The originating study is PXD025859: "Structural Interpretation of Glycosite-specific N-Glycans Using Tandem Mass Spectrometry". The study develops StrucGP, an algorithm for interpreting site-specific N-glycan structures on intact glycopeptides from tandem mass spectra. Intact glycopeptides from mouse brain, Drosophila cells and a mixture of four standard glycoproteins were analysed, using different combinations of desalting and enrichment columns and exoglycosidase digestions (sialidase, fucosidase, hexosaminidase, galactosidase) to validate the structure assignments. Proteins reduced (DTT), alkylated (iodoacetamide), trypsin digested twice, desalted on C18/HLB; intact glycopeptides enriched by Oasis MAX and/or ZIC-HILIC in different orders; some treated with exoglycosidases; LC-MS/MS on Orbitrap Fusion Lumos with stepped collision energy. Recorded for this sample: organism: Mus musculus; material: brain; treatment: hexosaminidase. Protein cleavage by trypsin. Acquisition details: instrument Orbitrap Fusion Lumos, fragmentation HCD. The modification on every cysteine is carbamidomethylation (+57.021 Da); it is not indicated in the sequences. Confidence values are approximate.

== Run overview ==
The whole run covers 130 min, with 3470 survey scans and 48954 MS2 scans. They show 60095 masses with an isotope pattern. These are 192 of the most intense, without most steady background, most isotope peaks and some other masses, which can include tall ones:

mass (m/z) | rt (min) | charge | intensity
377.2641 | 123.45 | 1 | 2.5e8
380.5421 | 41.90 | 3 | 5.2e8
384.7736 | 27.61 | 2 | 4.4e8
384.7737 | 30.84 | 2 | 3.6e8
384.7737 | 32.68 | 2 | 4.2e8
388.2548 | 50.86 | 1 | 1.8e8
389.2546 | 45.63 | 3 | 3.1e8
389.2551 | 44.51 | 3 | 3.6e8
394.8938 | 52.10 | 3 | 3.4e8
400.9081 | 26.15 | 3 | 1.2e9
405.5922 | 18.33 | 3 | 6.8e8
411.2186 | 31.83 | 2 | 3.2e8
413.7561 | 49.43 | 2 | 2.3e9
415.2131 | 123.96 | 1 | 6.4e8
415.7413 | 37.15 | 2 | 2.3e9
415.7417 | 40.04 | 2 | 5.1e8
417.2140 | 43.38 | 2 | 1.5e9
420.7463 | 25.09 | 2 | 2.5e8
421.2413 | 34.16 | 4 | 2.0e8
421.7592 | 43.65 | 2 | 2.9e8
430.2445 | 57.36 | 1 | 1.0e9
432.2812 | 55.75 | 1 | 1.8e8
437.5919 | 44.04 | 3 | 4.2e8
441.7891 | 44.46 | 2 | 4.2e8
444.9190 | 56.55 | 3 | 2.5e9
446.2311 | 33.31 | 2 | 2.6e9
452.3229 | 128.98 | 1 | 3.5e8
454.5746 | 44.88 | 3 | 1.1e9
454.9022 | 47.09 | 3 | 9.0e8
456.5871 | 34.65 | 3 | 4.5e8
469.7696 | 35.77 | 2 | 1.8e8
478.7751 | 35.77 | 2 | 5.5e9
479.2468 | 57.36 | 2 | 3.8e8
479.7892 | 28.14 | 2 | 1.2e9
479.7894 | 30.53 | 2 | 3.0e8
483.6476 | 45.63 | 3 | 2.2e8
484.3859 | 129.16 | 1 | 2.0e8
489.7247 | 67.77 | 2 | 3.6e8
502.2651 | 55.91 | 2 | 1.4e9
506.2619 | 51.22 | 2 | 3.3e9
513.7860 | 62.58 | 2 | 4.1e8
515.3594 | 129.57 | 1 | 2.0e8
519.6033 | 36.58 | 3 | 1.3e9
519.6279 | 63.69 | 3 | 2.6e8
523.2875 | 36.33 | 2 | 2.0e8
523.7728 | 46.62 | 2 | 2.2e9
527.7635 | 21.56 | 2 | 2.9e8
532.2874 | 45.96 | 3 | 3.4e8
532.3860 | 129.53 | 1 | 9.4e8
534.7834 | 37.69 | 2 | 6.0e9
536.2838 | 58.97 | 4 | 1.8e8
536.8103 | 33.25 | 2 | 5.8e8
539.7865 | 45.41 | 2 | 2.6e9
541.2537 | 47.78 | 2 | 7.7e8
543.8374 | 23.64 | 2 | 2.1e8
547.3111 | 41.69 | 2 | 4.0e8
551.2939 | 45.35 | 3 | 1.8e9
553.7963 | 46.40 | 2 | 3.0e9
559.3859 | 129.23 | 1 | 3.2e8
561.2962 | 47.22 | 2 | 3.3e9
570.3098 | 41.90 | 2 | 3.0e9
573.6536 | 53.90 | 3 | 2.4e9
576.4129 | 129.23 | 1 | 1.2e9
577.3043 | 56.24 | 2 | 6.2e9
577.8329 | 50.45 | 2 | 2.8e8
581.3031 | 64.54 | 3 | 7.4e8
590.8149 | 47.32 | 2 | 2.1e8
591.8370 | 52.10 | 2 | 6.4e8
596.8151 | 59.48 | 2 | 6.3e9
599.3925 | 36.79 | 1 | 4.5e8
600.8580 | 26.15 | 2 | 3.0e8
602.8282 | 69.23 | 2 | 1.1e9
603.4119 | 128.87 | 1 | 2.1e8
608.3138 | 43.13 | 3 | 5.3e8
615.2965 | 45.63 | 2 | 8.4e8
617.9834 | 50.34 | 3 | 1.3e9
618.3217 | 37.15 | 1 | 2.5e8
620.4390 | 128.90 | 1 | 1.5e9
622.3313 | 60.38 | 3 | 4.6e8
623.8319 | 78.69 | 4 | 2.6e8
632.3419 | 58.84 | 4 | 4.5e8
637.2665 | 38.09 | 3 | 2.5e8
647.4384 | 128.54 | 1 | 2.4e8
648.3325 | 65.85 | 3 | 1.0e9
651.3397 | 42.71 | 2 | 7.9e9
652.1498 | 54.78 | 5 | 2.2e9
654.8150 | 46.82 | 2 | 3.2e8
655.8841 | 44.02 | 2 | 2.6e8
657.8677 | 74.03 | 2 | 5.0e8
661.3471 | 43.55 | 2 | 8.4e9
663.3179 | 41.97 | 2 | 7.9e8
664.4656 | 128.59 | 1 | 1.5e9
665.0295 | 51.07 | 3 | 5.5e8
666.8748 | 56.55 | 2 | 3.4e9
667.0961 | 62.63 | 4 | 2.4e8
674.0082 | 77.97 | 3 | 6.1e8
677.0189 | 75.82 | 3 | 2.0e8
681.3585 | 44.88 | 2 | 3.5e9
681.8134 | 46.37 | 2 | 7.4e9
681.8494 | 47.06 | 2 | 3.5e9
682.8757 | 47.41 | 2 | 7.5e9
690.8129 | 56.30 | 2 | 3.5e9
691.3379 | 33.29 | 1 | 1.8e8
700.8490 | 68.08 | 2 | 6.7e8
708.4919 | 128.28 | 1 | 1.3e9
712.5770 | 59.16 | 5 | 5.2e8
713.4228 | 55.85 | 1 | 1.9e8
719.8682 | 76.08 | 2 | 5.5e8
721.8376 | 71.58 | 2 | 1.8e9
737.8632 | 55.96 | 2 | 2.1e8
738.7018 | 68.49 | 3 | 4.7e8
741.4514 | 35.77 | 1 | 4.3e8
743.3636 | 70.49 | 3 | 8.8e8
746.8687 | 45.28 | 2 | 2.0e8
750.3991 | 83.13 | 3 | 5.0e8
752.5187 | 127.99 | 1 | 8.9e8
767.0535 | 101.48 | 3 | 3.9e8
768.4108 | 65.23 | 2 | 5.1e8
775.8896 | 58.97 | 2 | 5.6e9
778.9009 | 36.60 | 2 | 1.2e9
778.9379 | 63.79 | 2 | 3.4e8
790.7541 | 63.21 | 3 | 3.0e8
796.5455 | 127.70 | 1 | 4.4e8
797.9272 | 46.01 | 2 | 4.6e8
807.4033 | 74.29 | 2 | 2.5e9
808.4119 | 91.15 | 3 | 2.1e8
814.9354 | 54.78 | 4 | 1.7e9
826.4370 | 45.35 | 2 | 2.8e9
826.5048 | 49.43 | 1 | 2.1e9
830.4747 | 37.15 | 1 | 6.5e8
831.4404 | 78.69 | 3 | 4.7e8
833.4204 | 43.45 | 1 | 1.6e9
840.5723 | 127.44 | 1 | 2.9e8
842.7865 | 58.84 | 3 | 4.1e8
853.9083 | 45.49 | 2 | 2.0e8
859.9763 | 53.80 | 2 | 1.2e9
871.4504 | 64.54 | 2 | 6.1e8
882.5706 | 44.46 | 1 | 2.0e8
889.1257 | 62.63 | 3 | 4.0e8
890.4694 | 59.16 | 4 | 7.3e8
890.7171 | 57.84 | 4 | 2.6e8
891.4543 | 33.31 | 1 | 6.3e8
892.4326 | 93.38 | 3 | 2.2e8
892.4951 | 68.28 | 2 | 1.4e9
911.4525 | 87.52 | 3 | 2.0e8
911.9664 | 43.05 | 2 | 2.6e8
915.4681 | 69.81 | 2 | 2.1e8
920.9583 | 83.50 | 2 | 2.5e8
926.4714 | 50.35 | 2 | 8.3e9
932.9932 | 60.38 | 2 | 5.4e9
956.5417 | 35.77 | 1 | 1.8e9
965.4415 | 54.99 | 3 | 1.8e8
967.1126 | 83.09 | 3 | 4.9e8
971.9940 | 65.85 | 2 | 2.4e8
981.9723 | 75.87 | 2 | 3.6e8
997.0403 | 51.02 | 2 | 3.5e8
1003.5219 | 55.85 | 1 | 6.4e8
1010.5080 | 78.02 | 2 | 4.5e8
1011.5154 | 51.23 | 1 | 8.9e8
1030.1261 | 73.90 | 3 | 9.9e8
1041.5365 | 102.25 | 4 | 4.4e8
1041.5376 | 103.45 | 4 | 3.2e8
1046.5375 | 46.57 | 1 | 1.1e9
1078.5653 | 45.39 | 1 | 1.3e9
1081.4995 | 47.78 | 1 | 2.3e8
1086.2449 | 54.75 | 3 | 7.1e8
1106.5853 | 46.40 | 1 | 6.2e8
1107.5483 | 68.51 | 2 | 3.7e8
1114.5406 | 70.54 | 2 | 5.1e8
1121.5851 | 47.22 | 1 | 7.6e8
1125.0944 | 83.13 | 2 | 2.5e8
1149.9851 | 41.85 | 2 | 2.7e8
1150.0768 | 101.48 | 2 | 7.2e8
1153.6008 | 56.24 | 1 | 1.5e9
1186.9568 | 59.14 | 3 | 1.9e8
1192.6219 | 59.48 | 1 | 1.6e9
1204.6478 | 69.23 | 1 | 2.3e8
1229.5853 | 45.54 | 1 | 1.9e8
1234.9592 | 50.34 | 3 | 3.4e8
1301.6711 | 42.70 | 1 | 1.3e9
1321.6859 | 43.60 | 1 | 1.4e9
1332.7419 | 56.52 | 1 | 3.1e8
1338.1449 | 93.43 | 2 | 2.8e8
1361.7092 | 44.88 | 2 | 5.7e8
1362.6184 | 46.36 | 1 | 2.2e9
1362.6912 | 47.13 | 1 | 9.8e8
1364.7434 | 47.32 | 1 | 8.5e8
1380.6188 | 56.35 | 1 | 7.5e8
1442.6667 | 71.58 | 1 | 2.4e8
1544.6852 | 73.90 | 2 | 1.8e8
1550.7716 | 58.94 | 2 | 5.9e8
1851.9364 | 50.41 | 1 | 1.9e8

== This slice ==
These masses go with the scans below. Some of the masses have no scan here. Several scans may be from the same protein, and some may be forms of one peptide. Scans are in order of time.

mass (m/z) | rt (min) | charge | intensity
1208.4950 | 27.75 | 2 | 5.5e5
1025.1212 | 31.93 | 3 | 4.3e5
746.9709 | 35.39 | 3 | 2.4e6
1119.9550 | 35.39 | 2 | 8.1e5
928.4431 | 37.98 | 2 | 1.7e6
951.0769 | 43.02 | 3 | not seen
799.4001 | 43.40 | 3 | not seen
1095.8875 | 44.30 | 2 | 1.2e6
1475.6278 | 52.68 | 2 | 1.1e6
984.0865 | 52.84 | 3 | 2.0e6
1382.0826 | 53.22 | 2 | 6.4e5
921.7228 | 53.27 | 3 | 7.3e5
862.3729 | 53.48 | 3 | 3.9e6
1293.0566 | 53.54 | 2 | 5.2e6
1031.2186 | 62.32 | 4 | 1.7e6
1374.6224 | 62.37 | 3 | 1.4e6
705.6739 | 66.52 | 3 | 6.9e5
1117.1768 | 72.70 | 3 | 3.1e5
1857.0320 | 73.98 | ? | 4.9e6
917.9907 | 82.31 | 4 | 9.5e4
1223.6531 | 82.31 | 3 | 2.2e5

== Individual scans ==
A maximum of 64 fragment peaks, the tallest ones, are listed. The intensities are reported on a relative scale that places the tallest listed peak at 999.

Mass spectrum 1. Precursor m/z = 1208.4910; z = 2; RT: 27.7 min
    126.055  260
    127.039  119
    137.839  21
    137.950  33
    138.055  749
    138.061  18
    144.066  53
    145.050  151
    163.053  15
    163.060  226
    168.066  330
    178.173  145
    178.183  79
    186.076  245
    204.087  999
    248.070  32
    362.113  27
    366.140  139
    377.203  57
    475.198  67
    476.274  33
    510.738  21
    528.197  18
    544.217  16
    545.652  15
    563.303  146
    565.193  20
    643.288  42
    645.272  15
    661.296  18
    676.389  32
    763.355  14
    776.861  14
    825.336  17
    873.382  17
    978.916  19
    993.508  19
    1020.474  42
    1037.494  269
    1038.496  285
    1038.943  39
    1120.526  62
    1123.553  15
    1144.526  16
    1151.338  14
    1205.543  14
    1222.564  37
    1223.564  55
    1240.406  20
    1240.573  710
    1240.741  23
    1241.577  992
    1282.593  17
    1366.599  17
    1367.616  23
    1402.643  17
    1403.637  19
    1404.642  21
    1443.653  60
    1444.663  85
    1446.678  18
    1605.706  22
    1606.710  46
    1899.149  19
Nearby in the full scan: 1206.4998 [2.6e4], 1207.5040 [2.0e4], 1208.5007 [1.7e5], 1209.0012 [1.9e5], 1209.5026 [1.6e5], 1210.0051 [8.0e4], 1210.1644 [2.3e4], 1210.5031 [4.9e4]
Peak identities:
HexNAc oxonium: 204.087
Y1 iso1: 1241.577
HexNAc fragment oxonium: 138.055
Y1: 1240.573
HexNAc-2H2O oxonium: 168.066
Y0 iso1: 1038.496
Y0: 1037.494
HexNAc-H2O oxonium: 186.076
y(5): 563.303
HexHexNAc oxonium: 366.140
Y2 iso1: 1444.663
b(4): 475.198
Y2: 1443.653
y(3): 377.203
HexNAc fragment oxonium: 144.066
b(6)-18: 643.288
y(4): 476.274
b(2): 248.070
y(6): 676.389
b(3): 362.113
Y3: 1605.706
Hex2HexNAc oxonium: 528.197
b(6): 661.296
b(8)-18: 873.382
b(5)-18: 544.217
Proposed sequence: SCN[+1378.4757]ISVTEK, 90%
Source protein: Embigin (Emb, P21995)

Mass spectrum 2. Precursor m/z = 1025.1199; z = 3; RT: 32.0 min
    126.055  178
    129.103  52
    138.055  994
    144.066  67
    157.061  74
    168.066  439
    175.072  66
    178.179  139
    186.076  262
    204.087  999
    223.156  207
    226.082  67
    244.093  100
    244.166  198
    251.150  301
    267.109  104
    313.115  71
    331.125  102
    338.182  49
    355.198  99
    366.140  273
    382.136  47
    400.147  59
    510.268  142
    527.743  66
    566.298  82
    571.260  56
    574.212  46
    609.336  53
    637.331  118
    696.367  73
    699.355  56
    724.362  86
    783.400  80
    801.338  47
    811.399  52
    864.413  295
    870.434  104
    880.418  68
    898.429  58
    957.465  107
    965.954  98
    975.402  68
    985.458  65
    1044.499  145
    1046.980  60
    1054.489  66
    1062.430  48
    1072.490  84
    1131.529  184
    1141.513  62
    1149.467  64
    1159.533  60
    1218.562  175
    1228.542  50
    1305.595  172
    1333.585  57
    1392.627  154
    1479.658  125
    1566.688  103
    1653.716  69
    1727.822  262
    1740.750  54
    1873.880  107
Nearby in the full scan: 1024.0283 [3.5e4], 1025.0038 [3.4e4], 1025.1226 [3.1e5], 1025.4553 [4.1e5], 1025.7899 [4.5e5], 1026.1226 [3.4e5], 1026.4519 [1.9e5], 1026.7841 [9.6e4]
Peak identities: none made
Proposed sequence: unidentified

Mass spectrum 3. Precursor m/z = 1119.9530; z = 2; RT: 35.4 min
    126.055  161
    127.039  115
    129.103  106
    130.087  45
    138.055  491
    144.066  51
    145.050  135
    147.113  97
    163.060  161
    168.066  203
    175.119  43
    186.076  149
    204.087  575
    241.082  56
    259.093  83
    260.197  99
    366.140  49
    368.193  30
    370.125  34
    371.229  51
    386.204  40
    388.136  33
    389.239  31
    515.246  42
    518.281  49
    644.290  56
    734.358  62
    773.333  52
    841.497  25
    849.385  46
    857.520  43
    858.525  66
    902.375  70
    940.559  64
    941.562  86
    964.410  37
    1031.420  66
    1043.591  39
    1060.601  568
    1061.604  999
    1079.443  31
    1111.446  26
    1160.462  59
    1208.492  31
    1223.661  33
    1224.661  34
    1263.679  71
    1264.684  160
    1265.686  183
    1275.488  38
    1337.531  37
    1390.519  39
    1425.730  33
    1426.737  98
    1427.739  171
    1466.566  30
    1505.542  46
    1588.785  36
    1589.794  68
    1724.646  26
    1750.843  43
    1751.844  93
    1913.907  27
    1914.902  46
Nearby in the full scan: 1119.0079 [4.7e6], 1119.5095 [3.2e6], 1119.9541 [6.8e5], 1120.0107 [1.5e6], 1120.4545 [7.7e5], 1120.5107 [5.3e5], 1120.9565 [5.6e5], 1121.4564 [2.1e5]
Peak identities:
y(1)-18: 129.103
y(2): 260.197
y(1): 147.113
b(8): 902.375
b(9): 1031.420
y(6): 734.358
b(10): 1160.462
b(6): 644.290
b(7): 773.333
y(3)-18: 371.229
y(4): 518.281
y(7): 849.385
b(13): 1505.542
y(1)-17: 130.087
b(5): 515.246
b(4): 386.204
b(12): 1390.519
b(11): 1275.488
y(8): 964.410
y(11): 1337.531
y(10): 1208.492
y(3): 389.239
y(9): 1079.443
y(12): 1466.566
b(4)-18: 368.193
y(14): 1724.646
precursor-17^2: 1111.446
Proposed sequence: KGAEEEEEEEDDDSEEEIK, 99%
Source protein: Dematin (Dmtn, Q9WV69)

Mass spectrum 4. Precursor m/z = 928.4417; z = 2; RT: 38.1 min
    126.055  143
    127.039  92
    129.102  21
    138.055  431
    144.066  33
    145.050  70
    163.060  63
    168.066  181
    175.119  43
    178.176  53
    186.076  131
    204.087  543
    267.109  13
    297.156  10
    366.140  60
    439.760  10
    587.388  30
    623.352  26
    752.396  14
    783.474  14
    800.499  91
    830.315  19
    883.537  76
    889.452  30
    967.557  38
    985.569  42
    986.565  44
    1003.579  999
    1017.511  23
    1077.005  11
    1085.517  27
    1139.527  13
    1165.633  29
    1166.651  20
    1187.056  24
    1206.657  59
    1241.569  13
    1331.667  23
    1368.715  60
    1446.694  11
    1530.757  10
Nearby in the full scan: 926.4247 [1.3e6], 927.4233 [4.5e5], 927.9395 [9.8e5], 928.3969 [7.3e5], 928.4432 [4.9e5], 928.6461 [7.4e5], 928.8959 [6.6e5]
Peak identities:
Y1: 1003.579
HexNAc oxonium: 204.087
HexNAc fragment oxonium: 138.055
HexNAc-2H2O oxonium: 168.066
HexNAc-H2O oxonium: 186.076
Y0: 800.499
HexHexNAc oxonium: 366.140
Y3: 1368.715
Y2: 1206.657
y(1): 175.119
HexNAc fragment oxonium: 144.066
y(5): 587.388
b(3)-18: 297.156
Y4: 1530.757
Proposed sequence: N[+1054.3700]VTVVLR via the M+1 peak, 90%
Source protein: Lysosome-associated membrane glycoprotein 1 (Lamp1, P11438)

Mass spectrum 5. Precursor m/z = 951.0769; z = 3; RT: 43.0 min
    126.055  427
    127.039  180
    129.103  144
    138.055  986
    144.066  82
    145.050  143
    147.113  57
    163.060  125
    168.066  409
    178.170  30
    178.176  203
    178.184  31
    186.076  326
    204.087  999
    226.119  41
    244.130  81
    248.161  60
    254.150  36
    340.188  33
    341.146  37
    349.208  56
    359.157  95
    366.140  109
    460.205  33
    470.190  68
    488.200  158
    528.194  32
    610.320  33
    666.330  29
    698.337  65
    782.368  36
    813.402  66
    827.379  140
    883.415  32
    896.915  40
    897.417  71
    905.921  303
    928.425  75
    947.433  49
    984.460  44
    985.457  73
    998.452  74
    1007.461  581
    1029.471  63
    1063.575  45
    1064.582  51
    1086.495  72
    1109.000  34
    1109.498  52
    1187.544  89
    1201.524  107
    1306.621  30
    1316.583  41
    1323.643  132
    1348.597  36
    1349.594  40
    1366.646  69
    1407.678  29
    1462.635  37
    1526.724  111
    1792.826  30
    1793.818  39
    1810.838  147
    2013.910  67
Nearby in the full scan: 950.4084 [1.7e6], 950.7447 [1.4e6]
Peak identities:
HexNAc oxonium: 204.087
HexNAc fragment oxonium: 138.055
Y1^2: 1007.461
HexNAc-2H2O oxonium: 168.066
HexNAc-H2O oxonium: 186.076
Y0^2: 905.921
b(4): 488.200
Y0: 1810.838
y(1)-18: 129.103
b(7): 827.379
y(12): 1323.643
HexHexNAc oxonium: 366.140
b(11): 1201.524
b(3): 359.157
HexNAc fragment oxonium: 144.066
b(2): 244.130
b(8): 928.425
b(10): 1086.495
b(4)-18: 470.190
Y1: 2013.910
b(6): 698.337
b(9): 1029.471
y(2): 248.161
y(1): 147.113
y(3): 349.208
Y2^2 iso1: 1109.498
y(9): 984.460
b(2)-18: 226.119
b(12) iso1: 1349.594
b(13): 1462.635
b(3)-18: 341.146
y(7): 782.368
b(12): 1348.597
Y2^2: 1109.000
int(EPL): 340.188
a(4): 460.205
y(5): 610.320
y(8): 883.415
Hex2HexNAc oxonium: 528.194
y(12)-17: 1306.621
Proposed sequence: KDDEPLETTGDFNTTK, glycosylated (about 1038 Da of glycan, composition uncertain), taking the precursor as the M+2 isotope peak, 90%
Source protein: Embigin (Emb, P21995)

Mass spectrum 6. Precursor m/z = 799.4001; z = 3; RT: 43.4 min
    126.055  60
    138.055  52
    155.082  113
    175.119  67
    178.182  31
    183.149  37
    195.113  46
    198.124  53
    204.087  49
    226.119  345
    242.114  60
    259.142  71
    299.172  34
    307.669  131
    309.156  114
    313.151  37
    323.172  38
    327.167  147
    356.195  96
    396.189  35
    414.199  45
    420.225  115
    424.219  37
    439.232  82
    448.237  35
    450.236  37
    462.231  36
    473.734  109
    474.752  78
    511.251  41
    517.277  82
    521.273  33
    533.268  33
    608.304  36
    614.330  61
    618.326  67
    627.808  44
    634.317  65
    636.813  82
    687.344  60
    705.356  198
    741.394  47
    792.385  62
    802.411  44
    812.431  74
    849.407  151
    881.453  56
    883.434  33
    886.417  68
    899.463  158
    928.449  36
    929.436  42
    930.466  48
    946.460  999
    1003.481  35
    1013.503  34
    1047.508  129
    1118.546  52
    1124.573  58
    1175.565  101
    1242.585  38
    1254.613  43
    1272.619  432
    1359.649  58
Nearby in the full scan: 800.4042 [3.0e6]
Peak identities:
y(10): 946.460
y(14): 1272.619
b(2): 226.119
y(7): 705.356
y(9): 849.407
int(PSAA): 327.167
y(11): 1047.508
b(4): 420.225
int(PG): 155.082
y(10)^2: 473.734
y(13): 1175.565
b(5): 517.277
y(14)^2: 636.813
y(1): 175.119
y(6): 634.317
y(8): 792.385
b(6): 614.330
int(SPG): 242.114
y(7)-18: 687.344
b(12): 1124.573
y(15): 1359.649
a(2): 198.124
y(12): 1118.546
int(PP): 195.113
int(PSAAS): 414.199
y(14)-18^2: 627.808
y(14)-18: 1254.613
y(10)-17: 929.436
int(PPSAAS): 511.251
b(3): 323.172
int(PPSAA): 424.219
int(ASPG): 313.151
int(PPPSA): 450.236
y(10)-18: 928.449
y(4): 462.231
int(PPPSAA): 521.273
y(5): 533.268
Proposed sequence: PQPPPPPPSAASPGATPGSATASAER, 90%

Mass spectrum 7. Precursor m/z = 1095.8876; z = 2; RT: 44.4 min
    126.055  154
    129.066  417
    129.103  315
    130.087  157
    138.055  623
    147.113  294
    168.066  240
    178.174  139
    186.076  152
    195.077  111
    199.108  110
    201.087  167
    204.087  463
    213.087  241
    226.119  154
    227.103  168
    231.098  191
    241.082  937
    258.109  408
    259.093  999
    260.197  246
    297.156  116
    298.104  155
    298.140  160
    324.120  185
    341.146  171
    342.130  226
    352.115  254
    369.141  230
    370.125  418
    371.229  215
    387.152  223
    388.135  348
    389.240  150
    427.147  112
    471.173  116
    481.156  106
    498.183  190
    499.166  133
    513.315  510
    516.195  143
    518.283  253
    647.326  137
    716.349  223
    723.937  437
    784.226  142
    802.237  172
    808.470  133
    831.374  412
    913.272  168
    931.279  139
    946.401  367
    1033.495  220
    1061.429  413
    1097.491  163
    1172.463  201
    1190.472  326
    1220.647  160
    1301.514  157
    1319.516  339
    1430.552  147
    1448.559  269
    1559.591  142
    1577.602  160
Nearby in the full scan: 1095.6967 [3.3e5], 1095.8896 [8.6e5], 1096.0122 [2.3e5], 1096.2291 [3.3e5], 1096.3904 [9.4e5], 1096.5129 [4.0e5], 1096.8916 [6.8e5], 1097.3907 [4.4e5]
Compared with scan 3, the neutral mass is about 48.13 Da lighter. Shared peaks include that scan's y(1), y(2), y(3) and y(4).
Peak identities:
int(EEE-18): 370.125
b(2): 129.066
y(9)-98: 1061.429
y(7)-98: 831.374
b(3): 258.109
y(8)-98: 946.401
int(EEE): 388.135
y(11)-98: 1319.516
y(10)-98: 1190.472
y(1)-18: 129.103
y(1): 147.113
y(12)-98: 1448.559
y(4): 518.283
y(2): 260.197
b(4)-18: 369.141
y(6)-98: 716.349
b(4): 387.152
y(3)-18: 371.229
b(5)-18: 498.183
y(13)-98: 1577.602
y(1)-17: 130.087
y(3): 389.240
b(5): 516.195
y(5): 647.326
Proposed sequence: GAEEEEEEEDDDS[+79.9663]EEEIK, 99%
Source protein: Dematin (Dmtn, Q9WV69)

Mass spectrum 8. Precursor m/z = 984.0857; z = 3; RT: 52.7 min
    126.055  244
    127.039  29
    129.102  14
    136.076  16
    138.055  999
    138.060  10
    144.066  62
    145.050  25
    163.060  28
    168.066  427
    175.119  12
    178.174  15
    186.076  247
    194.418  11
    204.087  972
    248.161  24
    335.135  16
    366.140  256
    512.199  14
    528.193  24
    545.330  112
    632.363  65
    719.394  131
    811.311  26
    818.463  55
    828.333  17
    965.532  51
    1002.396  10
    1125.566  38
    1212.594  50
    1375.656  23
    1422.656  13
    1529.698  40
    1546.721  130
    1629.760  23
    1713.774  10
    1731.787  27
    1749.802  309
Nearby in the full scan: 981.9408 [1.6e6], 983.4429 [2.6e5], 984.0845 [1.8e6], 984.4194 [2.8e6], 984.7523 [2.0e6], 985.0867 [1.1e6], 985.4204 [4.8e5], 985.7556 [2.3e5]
Peak identities:
HexNAc fragment oxonium: 138.055
HexNAc oxonium: 204.087
HexNAc-2H2O oxonium: 168.066
Y1: 1749.802
HexHexNAc oxonium: 366.140
HexNAc-H2O oxonium: 186.076
y(7): 719.394
Y0: 1546.721
y(5): 545.330
y(6): 632.363
HexNAc fragment oxonium: 144.066
y(8): 818.463
y(9): 965.532
y(11): 1212.594
y(10): 1125.566
b(7)-17: 811.311
y(2): 248.161
Hex2HexNAc oxonium: 528.193
y(12): 1375.656
b(7): 828.333
b(3): 335.135
imm Y: 136.076
y(1)-18: 129.102
HexHexNAcFuc oxonium: 512.199
b(9): 1002.396
Proposed sequence: GN[+1403.5073]YSCFVSSPSITK, 90%
Source protein: Contactin-1 (Cntn1, P12960)

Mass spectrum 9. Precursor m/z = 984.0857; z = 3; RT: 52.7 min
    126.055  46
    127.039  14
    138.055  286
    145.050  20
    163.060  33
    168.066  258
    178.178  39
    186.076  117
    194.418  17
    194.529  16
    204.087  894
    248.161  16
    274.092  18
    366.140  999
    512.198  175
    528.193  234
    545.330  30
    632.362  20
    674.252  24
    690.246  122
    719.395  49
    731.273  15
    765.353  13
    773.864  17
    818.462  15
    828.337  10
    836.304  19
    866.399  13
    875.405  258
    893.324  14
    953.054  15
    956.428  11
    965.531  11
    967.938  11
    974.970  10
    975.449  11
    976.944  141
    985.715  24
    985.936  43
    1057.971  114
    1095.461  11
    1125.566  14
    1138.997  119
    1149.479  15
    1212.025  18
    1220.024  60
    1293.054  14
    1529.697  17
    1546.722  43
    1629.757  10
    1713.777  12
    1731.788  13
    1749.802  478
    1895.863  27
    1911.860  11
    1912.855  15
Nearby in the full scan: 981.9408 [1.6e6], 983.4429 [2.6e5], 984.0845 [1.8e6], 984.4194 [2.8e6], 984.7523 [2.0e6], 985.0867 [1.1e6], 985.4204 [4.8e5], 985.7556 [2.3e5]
Peak identities:
HexHexNAc oxonium: 366.140
HexNAc oxonium: 204.087
Y1: 1749.802
HexNAc fragment oxonium: 138.055
HexNAc-2H2O oxonium: 168.066
Y1^2: 875.405
Hex2HexNAc oxonium: 528.193
HexHexNAcFuc oxonium: 512.198
Y2^2: 976.944
Y4^2: 1138.997
HexNAc-H2O oxonium: 186.076
Y3^2: 1057.971
Y5^2: 1220.024
y(7): 719.395
Y0: 1546.722
y(5): 545.330
Y1+Fuc: 1895.863
y(6): 632.362
Y0^2: 773.864
y(2): 248.161
y(8): 818.462
y(10): 1125.566
y(9): 965.531
b(7): 828.337
Proposed sequence: GN[+1403.5073]YSCFVSSPSITK, 90%
Source protein: Contactin-1 (Cntn1, P12960)

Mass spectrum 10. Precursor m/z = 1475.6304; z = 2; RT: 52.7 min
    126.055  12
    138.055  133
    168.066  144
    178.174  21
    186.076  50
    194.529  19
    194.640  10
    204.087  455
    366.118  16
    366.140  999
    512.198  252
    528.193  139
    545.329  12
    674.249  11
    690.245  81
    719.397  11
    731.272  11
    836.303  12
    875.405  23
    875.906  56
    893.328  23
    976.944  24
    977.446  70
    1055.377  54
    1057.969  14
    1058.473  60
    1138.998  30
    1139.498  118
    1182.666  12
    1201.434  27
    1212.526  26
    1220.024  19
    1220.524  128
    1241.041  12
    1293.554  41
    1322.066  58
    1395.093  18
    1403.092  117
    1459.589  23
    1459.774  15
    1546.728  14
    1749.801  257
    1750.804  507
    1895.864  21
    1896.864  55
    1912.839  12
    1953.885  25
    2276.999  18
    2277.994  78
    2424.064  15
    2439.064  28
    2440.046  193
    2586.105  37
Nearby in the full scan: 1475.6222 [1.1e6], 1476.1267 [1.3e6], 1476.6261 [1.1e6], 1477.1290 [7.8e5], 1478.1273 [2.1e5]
Peak identities: none made
Proposed sequence: unknown

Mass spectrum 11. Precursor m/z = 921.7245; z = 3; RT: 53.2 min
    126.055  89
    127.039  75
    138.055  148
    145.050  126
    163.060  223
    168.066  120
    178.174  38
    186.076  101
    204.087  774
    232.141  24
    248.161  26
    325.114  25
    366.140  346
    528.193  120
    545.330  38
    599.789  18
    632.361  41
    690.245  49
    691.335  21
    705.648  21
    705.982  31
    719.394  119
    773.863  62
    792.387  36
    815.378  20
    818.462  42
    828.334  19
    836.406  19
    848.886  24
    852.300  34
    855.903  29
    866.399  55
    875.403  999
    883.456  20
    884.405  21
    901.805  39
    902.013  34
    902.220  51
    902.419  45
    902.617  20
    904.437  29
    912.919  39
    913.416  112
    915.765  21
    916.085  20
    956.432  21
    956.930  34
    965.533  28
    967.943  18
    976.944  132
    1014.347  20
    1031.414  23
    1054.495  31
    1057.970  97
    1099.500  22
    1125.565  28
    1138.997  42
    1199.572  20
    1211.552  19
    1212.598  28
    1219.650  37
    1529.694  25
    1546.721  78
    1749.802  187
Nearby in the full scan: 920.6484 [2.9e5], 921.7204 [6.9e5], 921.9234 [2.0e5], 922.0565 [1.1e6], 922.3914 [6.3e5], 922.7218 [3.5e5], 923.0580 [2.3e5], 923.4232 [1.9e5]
Peak identities:
Y1^2: 875.403
HexNAc oxonium: 204.087
HexHexNAc oxonium: 366.140
Y1: 1749.802
HexNAc fragment oxonium: 138.055
Y2^2: 976.944
HexNAc-2H2O oxonium: 168.066
Hex2HexNAc oxonium: 528.193
y(7): 719.394
HexNAc-H2O oxonium: 186.076
Y3^2: 1057.970
Y0: 1546.721
Y0^2: 773.863
Y4^2: 1138.997
y(8): 818.462
y(6): 632.361
y(5): 545.330
Y3^3 iso1: 705.982
y(9): 965.533
y(11): 1212.598
y(10): 1125.565
y(2): 248.161
Y3^3: 705.648
b(7): 828.334
Proposed sequence: GN[+1216.4229]YSCFVSSPSITK, 90%
Source protein: Contactin-1 (Cntn1, P12960)

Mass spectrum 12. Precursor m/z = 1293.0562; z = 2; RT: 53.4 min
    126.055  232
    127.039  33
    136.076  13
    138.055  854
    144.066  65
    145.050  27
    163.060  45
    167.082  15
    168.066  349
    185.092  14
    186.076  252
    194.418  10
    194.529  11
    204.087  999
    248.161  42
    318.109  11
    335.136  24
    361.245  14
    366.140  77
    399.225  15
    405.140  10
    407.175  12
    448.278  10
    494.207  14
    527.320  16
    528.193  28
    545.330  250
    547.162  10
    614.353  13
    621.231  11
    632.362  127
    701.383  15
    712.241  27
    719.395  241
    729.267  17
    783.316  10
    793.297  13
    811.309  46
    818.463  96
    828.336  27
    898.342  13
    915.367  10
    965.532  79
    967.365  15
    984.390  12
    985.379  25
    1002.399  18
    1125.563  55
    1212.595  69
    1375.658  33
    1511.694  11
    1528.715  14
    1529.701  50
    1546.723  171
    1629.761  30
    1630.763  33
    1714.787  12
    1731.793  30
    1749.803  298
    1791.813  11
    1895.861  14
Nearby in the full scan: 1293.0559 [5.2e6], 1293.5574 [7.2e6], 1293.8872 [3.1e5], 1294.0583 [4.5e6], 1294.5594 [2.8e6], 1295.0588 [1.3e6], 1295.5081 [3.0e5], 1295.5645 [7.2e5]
Peak identities:
HexNAc oxonium: 204.087
HexNAc fragment oxonium: 138.055
HexNAc-2H2O oxonium: 168.066
Y1: 1749.803
HexNAc-H2O oxonium: 186.076
y(5): 545.330
y(7): 719.395
Y0: 1546.723
y(6): 632.362
y(8): 818.463
y(9): 965.532
HexHexNAc oxonium: 366.140
y(11): 1212.595
HexNAc fragment oxonium: 144.066
y(10): 1125.563
b(7)-17: 811.309
y(2): 248.161
y(12): 1375.658
Hex2HexNAc oxonium: 528.193
b(6)-17: 712.241
b(7): 828.336
b(9)-17: 985.379
b(3): 335.136
b(9): 1002.399
b(6): 729.267
y(5)-18: 527.320
int(PSIT): 399.225
y(7)-18: 701.383
int(SP-18): 167.082
Y1+Fuc: 1895.861
y(3): 361.245
int(SCFV): 494.207
int(SP): 185.092
b(8)-17: 898.342
y(6)-18: 614.353
imm Y: 136.076
b(9)-18: 984.390
int(CFV): 407.175
b(3)-17: 318.109
b(8): 915.367
b(4)-17: 405.140
y(4): 448.278
Proposed sequence: GN[+1038.3751]YSCFVSSPSITK, 90%
Source protein: Contactin-1 (Cntn1, P12960)

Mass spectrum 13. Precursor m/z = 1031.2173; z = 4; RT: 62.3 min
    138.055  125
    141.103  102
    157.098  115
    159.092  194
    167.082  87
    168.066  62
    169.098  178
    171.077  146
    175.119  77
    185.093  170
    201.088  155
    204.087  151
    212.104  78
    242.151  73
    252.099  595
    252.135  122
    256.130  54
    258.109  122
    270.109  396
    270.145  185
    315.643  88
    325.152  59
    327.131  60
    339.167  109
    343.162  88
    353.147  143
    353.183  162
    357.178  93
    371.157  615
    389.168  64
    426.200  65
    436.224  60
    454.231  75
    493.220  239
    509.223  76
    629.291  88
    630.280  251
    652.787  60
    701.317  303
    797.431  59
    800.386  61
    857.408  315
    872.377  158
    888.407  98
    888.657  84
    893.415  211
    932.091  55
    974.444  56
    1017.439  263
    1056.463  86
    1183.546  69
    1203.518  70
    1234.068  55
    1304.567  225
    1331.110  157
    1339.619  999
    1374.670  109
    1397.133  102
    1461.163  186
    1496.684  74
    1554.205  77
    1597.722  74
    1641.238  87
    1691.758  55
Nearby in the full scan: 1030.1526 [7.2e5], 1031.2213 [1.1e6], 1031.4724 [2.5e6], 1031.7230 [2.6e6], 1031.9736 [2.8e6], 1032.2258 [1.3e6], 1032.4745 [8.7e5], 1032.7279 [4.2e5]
Peak identities:
y(23)^2: 1339.619
b(4)-18: 371.157
b(3)-18: 270.109
y(8): 857.408
y(6): 701.317
y(9): 1017.439
y(5): 630.280
y(4): 493.220
y(11): 1304.567
y(23)^3: 893.415
imm W: 159.092
y(26)^2: 1461.163
int(PAT): 270.145
int(PA): 169.098
int(PS): 185.093
int(PSPA): 353.183
y(23)-17^2: 1331.110
b(2): 201.088
int(PAT-18): 252.135
int(GV): 157.098
y(24)^2: 1397.133
int(PA-28): 141.103
int(SPAT): 357.178
y(5)^2: 315.643
int(PS-18): 167.082
int(PN): 212.104
y(1): 175.119
y(9)^2: 509.223
int(PSPAT): 454.231
y(27)^2: 1496.684
y(10): 1203.518
y(20)^2: 1183.546
b(4): 389.168
y(7): 800.386
y(11)^2: 652.787
int(DPN): 327.131
y(26)^3: 974.444
y(21)^2: 1234.068
int(SPA): 256.130
Proposed sequence: [+42.0106]-ASSTPSPATSSNAGADPNTTNLRPTTYDTWCGVAHGCTR, 90%
Source protein: Glutamate decarboxylase 1 (Gad1, P48318)

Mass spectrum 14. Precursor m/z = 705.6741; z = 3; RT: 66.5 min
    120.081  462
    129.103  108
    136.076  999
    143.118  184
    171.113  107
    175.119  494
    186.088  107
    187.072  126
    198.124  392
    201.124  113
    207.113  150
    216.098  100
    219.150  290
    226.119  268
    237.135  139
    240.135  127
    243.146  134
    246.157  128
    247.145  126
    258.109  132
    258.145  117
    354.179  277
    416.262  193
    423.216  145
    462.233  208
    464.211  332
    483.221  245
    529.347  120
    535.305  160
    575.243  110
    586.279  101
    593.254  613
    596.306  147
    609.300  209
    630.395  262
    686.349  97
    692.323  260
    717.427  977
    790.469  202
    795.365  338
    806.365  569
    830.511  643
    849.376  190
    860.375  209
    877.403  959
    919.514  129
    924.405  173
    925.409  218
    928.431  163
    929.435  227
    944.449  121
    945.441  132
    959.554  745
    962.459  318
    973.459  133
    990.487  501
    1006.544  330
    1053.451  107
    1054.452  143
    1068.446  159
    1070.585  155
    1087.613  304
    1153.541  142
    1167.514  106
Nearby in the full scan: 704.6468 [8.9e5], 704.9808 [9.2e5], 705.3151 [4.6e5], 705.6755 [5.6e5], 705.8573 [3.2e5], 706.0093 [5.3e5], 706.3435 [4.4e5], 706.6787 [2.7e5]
Peak identities:
imm Y: 136.076
y(8): 877.403
y(5): 593.254
y(7): 806.365
y(9): 990.487
y(1): 175.119
imm F: 120.081
y(4): 464.211
b(9): 962.459
a(2): 219.150
y(6): 692.323
y(8)-17: 860.375
b(4): 462.233
b(8): 849.376
y(10): 1153.541
y(9)-17: 973.459
b(9)-17: 945.441
b(2): 247.145
b(9)-18: 944.449
y(5)-18: 575.243
int(AN): 186.088
int(SQ): 216.098
Proposed sequence: FVSQTN[+0.9840]GNLYIANVESSDR, 80% or FVSQTNGN[+0.9840]LYIANVESSDR, 15%
The site of the modification is ambiguous.
Source protein: Contactin-1 (Cntn1, P12960)

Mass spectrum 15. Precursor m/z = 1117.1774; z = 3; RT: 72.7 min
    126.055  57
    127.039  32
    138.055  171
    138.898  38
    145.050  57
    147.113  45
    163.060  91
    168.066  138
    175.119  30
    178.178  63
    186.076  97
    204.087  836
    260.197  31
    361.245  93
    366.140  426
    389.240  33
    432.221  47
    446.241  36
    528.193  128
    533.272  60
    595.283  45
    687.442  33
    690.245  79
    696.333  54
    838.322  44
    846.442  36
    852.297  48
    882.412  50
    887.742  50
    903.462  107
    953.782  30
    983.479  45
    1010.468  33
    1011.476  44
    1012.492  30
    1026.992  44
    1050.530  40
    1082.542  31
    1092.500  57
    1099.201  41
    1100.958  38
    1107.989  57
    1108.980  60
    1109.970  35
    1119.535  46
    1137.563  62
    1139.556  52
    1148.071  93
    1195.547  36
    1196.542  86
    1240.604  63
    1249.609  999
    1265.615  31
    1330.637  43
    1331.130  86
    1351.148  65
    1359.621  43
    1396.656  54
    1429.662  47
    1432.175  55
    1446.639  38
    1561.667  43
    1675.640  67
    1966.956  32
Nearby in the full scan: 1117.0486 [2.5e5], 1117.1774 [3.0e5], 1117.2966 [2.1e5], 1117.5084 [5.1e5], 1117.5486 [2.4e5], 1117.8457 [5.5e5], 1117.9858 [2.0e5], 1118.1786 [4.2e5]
Peak identities:
Y1^2: 1249.609
HexNAc oxonium: 204.087
HexHexNAc oxonium: 366.140
HexNAc fragment oxonium: 138.055
HexNAc-2H2O oxonium: 168.066
Hex2HexNAc oxonium: 528.193
HexNAc-H2O oxonium: 186.076
y(3): 361.245
Y0^2: 1148.071
Y2^2: 1351.148
b(5): 533.272
Y3^2: 1432.175
y(1): 147.113
b(4): 446.241
y(6): 687.442
y(2): 260.197
Proposed sequence: AFNISPNDTSSGSCGINLVTLK and an N-glycan of composition HexNAc2Hex4 (+1054.370 Da), position not fixed by the fragments, 90%
Source protein: Lysosome-associated membrane glycoprotein 1 (Lamp1, P11438)

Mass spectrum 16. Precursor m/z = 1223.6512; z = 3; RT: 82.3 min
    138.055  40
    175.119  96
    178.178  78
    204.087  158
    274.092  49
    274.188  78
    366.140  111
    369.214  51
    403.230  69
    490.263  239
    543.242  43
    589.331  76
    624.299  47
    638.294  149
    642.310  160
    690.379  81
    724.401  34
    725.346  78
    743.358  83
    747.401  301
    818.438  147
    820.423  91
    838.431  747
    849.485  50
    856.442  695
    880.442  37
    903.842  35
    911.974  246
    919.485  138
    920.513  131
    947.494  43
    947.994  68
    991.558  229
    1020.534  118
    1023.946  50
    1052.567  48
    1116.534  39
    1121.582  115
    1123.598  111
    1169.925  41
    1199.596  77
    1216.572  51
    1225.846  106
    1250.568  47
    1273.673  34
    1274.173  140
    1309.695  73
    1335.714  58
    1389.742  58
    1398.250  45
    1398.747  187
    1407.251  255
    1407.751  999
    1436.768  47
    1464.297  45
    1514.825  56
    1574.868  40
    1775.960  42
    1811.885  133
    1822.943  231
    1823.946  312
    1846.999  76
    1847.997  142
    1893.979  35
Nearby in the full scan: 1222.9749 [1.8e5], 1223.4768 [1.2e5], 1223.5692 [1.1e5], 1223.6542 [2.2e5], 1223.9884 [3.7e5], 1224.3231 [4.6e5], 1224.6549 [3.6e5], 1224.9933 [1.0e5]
Peak identities:
b(9)-18: 838.431
b(9): 856.442
y(18) iso1: 1823.946
y(7): 747.401
y(29)^2: 1407.251
y(18)^2: 911.974
y(4): 490.263
y(18): 1822.943
y(29)-17^2: 1398.747
b(7): 642.310
y(8): 818.438
b(20) iso1: 1847.997
y(9): 919.485
y(10): 1020.534
y(11): 1121.582
b(12): 1123.598
y(1): 175.119
b(8): 743.358
y(6): 690.379
b(8)-18: 725.346
y(2): 274.188
b(20): 1846.999
y(5): 589.331
y(3): 403.230
y(19)^2 iso1: 947.994
y(13): 1335.714
int(PTAV): 369.214
b(11): 1052.567
y(14): 1436.768
b(7)-18: 624.299
y(29)-18^2: 1398.250
b(6): 543.242
y(19)^2: 947.494
b(19): 1775.960
y(19): 1893.979
y(26)^2: 1273.673
Proposed sequence: DSAPTAVTIPVAPTVVNAAAPSTTTLTTTTAGTVSEVR, 99%
Source protein: Protein phosphatase 1 regulatory subunit 12A (Ppp1r12a, Q9DBR7)

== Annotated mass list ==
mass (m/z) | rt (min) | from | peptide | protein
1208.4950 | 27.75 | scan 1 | SCN[+1378.4757]ISVTEK | Emb
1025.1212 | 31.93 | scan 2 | unknown | -
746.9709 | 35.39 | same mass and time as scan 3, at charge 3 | KGAEEEEEEEDDDSEEEIK | Dmtn
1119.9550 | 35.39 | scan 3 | KGAEEEEEEEDDDSEEEIK | Dmtn
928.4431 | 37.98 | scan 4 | N[+1054.3700]VTVVLR via the M+1 peak | Lamp1
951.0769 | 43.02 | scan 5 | KDDEPLETTGDFNTTK carrying about 1038 Da of N-glycan of unsettled composition, taking the precursor as the M+2 isotope peak | Emb
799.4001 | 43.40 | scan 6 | PQPPPPPPSAASPGATPGSATASAER | -
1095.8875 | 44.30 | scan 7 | GAEEEEEEEDDDS[+79.9663]EEEIK | Dmtn
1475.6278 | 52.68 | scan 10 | unknown | -
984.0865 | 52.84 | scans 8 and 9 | GN[+1403.5073]YSCFVSSPSITK | Cntn1
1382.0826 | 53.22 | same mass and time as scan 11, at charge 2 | GN[+1216.4229]YSCFVSSPSITK | Cntn1
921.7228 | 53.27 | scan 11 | GN[+1216.4229]YSCFVSSPSITK | Cntn1
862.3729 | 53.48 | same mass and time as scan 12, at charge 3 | GN[+1038.3751]YSCFVSSPSITK | Cntn1
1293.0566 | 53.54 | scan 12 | GN[+1038.3751]YSCFVSSPSITK | Cntn1
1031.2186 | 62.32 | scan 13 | [+42.0106]-ASSTPSPATSSNAGADPNTTNLRPTTYDTWCGVAHGCTR | Gad1
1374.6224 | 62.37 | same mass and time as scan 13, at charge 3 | [+42.0106]-ASSTPSPATSSNAGADPNTTNLRPTTYDTWCGVAHGCTR | Gad1
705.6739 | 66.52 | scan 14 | FVSQTN[+0.9840]GNLYIANVESSDR (site uncertain) | Cntn1
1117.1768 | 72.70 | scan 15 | AFNISPNDTSSGSCGINLVTLK with an N-glycan of composition HexNAc2Hex4 (+1054.370 Da) (unlocalised) | Lamp1
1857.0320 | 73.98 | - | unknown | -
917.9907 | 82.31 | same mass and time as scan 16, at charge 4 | DSAPTAVTIPVAPTVVNAAAPSTTTLTTTTAGTVSEVR | Ppp1r12a
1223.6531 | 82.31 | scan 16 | DSAPTAVTIPVAPTVVNAAAPSTTTLTTTTAGTVSEVR | Ppp1r12a

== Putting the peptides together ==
- Scans 1 and 5: 2 peptides of Embigin (Emb, P21995). These scans cover residues 60-68 and 106-121 of its 330 residues.
- Scans 3 and 7: 2 peptides of Dematin (Dmtn, Q9WV69). These scans cover residues 213-231 of its 405 residues.
- Scans 4 and 15: 2 peptides of Lysosome-associated membrane glycoprotein 1 (Lamp1, P11438). These scans cover residues 159-165 and 246-267 of its 406 residues.
- Scans 8, 9, 11, 12 and 14: 2 peptides of Contactin-1 (Cntn1, P12960). These scans cover residues 188-220 of its 1020 residues.